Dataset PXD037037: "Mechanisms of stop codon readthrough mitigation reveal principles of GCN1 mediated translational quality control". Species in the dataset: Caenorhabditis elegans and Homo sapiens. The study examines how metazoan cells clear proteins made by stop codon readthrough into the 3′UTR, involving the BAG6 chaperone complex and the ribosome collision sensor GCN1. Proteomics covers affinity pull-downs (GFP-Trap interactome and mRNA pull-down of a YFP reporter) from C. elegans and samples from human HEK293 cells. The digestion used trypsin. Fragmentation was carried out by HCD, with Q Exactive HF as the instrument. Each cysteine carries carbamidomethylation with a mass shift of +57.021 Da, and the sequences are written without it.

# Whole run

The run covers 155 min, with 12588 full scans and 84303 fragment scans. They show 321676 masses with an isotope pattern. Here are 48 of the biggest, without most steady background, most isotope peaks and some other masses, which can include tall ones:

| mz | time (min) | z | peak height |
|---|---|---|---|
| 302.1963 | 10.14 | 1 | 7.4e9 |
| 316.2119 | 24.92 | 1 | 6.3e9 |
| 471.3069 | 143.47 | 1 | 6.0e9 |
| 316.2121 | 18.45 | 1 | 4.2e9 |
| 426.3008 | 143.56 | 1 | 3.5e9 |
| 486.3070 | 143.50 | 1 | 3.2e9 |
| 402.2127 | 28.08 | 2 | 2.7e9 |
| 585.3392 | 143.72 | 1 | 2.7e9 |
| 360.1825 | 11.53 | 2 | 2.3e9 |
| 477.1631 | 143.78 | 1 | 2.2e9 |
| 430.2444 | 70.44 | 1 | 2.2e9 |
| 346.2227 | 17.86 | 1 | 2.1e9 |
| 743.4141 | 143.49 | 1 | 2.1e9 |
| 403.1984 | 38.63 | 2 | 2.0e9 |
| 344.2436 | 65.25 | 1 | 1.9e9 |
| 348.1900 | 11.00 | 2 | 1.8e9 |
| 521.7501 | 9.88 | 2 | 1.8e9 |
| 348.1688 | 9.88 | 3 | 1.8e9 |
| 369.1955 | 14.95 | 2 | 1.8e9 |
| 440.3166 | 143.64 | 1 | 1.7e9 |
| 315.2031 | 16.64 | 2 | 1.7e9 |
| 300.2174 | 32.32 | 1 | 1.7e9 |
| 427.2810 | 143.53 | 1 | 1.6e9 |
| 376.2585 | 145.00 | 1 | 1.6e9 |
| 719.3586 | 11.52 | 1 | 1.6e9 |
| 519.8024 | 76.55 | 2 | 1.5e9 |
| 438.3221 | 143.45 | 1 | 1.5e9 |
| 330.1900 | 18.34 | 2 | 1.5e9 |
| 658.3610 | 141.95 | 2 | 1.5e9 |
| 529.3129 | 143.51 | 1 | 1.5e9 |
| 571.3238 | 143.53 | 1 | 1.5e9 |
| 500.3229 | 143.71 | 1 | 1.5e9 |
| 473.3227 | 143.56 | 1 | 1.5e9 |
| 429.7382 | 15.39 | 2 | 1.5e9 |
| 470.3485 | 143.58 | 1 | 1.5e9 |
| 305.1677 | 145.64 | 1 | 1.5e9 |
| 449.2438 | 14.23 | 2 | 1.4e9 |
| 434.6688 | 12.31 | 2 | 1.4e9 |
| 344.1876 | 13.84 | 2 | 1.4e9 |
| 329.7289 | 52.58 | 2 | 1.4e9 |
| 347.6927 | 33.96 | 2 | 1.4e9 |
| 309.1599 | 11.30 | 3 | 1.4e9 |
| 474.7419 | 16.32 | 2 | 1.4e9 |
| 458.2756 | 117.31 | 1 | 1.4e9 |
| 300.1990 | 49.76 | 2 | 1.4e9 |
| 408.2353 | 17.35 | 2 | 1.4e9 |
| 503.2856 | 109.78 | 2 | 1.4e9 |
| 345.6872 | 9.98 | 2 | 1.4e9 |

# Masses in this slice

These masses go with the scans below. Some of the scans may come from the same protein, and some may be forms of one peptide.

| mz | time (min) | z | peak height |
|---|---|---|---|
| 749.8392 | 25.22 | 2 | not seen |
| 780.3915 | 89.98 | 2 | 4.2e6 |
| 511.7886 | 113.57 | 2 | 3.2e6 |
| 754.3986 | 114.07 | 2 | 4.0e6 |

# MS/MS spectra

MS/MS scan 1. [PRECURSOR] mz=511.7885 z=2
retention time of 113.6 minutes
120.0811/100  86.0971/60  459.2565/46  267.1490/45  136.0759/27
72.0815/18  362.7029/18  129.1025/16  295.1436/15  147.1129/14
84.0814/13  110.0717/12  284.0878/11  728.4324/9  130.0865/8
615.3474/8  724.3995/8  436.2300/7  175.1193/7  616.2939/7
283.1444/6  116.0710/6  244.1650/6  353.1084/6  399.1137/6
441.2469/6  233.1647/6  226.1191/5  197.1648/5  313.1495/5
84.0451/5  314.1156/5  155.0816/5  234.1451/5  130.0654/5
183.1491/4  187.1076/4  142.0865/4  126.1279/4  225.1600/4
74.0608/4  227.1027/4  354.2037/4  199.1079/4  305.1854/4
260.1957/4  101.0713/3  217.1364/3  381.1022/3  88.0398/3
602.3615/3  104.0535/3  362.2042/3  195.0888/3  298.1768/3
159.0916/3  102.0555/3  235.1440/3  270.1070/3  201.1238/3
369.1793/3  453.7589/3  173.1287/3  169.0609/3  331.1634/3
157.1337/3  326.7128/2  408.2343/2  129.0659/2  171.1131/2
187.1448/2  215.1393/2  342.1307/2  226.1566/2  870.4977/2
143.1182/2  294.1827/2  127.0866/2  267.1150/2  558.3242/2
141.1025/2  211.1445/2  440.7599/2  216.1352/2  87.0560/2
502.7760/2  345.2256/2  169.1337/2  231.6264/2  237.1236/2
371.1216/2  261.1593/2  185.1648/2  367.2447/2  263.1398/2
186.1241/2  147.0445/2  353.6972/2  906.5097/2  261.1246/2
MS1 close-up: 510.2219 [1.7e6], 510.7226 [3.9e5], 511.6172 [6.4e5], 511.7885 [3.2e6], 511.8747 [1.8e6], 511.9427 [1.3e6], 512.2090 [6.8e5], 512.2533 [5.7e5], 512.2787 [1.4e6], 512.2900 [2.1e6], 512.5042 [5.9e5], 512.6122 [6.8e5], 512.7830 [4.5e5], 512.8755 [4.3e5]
Proposed peptide: FFLGVPGASK - near certain
Matched peaks:
147.1129  y1
234.1451  y2
305.1854  y3
362.2042  y4
459.2565  y5
558.3242  y6
615.3474  y7
728.4324  y8
295.1436  b2
129.1025  y1-H2O
130.0865  y1-NH3
216.1352  y2-H2O
441.2469  y5-H2O
267.1490  a2
101.0713  internal-GA-CO
127.0866  internal-PG-CO
129.0659  internal-GA
143.1182  internal-LG-CO
155.0816  internal-PG
171.1131  internal-LG
226.1191  internal-PGA
233.1647  internal-FL-CO
261.1593  internal-FL
313.1495  internal-PGAS
72.0815  imm. V
84.0814  imm. K-NH3
86.0971  imm. L/I
120.0811  imm. F

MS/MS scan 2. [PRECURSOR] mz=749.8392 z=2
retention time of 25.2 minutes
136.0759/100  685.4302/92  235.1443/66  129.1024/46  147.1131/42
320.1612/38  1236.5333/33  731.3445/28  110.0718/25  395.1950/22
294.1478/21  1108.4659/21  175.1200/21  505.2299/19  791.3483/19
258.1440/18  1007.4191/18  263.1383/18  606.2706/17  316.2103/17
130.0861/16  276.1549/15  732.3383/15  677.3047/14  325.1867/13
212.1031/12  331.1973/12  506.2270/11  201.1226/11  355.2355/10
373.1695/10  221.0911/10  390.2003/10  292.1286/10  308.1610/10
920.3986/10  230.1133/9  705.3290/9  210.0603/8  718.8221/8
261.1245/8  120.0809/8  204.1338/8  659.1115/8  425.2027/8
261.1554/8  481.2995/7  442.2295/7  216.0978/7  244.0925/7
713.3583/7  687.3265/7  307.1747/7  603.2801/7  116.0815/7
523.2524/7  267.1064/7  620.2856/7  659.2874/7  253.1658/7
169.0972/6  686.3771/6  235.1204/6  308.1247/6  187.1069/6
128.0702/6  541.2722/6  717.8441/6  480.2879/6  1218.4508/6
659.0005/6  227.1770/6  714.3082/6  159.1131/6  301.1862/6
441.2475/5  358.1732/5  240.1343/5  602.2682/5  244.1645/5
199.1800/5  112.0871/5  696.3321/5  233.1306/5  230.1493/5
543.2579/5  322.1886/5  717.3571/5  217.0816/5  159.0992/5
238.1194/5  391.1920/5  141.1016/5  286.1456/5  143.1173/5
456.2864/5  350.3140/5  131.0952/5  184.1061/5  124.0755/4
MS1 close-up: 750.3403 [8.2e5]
Proposed peptide: VYGATSENATNDEK - near certain
Matched peaks:
147.1131  y1
276.1549  y2
505.2299  y4
606.2706  y5
677.3047  y6
791.3483  y7
920.3986  y8
1007.4191  y9
1108.4659  y10
1236.5333  y12
263.1383  b2
320.1612  b3
391.1920  b4
129.1024  y1-H2O
130.0861  y1-NH3
258.1440  y2-H2O
373.1695  y3-H2O
659.2874  y6-H2O
235.1443  a2
212.1031  internal-GAT-H2O
230.1133  internal-GAT
292.1286  internal-YGA
136.0759  imm. Y

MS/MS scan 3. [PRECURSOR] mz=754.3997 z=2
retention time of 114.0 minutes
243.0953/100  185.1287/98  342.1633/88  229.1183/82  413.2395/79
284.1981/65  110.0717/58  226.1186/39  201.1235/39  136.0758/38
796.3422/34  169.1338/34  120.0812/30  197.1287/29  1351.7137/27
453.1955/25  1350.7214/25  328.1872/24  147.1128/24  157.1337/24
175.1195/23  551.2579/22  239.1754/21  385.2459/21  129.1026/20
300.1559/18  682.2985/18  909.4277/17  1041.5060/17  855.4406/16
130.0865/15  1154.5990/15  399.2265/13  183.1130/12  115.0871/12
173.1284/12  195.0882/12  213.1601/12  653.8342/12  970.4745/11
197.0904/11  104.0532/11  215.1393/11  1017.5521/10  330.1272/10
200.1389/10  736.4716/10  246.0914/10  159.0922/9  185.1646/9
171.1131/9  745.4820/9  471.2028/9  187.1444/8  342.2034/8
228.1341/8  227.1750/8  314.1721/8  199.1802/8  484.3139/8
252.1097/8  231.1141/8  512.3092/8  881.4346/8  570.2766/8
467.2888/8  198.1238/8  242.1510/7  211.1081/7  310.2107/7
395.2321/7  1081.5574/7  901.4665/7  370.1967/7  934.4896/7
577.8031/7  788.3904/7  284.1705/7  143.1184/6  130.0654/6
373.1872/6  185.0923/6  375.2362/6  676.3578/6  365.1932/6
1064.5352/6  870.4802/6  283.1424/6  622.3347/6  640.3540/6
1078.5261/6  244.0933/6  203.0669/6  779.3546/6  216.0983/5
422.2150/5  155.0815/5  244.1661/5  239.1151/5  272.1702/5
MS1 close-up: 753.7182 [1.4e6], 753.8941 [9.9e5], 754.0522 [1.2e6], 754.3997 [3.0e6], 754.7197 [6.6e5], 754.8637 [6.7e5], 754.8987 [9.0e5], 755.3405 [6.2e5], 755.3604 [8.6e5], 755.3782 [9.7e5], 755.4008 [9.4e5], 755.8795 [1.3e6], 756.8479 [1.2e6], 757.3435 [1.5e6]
Proposed peptide: LSPQFYNILM(+15.99)HK isolated at M+1 - long shot
Matched peaks:
147.1128  y1
284.1705  y2
934.4896  y7
1081.5574  y8
653.8342  y10^2+
201.1235  b2
129.1026  y1-H2O
130.0865  y1-NH3
640.3540  y5-NH3
870.4802  y7-CH4SO
1017.5521  y8-CH4SO
1064.5352  y8-NH3
183.1130  b2-H2O
173.1284  a2
104.0532  imm. M
110.0717  imm. H
120.0812  imm. F
136.0758  imm. Y

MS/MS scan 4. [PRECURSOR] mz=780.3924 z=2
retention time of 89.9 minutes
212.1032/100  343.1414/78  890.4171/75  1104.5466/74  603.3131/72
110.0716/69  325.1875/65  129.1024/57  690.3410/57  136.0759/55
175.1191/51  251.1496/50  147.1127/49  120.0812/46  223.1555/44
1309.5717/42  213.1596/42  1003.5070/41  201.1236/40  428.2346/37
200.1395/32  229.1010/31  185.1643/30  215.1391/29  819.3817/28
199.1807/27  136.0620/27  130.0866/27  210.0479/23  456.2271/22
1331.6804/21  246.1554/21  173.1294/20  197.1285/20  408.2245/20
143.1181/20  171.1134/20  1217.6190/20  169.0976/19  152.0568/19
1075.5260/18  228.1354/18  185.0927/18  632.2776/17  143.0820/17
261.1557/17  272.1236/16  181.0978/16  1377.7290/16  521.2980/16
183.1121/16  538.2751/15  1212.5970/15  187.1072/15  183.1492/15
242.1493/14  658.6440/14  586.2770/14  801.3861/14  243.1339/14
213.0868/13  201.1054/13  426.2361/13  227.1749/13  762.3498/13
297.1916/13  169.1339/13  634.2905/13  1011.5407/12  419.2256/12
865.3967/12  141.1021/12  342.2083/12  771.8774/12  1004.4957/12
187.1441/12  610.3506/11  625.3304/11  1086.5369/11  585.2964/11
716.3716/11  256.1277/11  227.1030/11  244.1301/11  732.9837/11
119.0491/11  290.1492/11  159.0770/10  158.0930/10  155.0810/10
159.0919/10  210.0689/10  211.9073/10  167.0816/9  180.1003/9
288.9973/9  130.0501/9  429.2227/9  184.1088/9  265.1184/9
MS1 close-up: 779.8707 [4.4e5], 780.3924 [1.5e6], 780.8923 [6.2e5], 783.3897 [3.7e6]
Proposed peptide: MPNITLAESPSGTNK - near certain
Matched peaks:
147.1127  y1
261.1557  y2
419.2256  y4
603.3131  y6
690.3410  y7
819.3817  y8
890.4171  y9
1003.5070  y10
1104.5466  y11
1217.6190  y12
1331.6804  y13
229.1010  b2
343.1414  b3
456.2271  b4
129.1024  y1-H2O
130.0866  y1-NH3
244.1301  y2-NH3
585.2964  y6-H2O
586.2770  y6-NH3
801.3861  y8-H2O
1086.5369  y11-H2O
201.1054  a2
428.2346  a4
771.8774  parent-NH3^2+
272.1236  internal-SPS
325.1875  internal-PNI
426.2361  internal-PNIT

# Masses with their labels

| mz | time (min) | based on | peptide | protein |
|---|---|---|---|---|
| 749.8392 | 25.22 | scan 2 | VYGATSENATNDEK | unc-16 |
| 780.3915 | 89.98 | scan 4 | MPNITLAESPSGTNK | pod-2 |
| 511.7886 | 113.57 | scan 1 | FFLGVPGASK | unc-16 |
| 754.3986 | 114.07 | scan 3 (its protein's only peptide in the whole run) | LSPQFYNILM(+15.99)HK isolated at M+1 (only a guess) | EF-hand domain-containing protein (Q95Y96), if the peptide is right (rests on one peptide) |

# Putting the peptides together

- Scans 1 and 2: 2 peptides of JNK-interacting protein (unc-16, P34609). These scans cover residues 1078-1091 and 1118-1127 of its 1190 residues.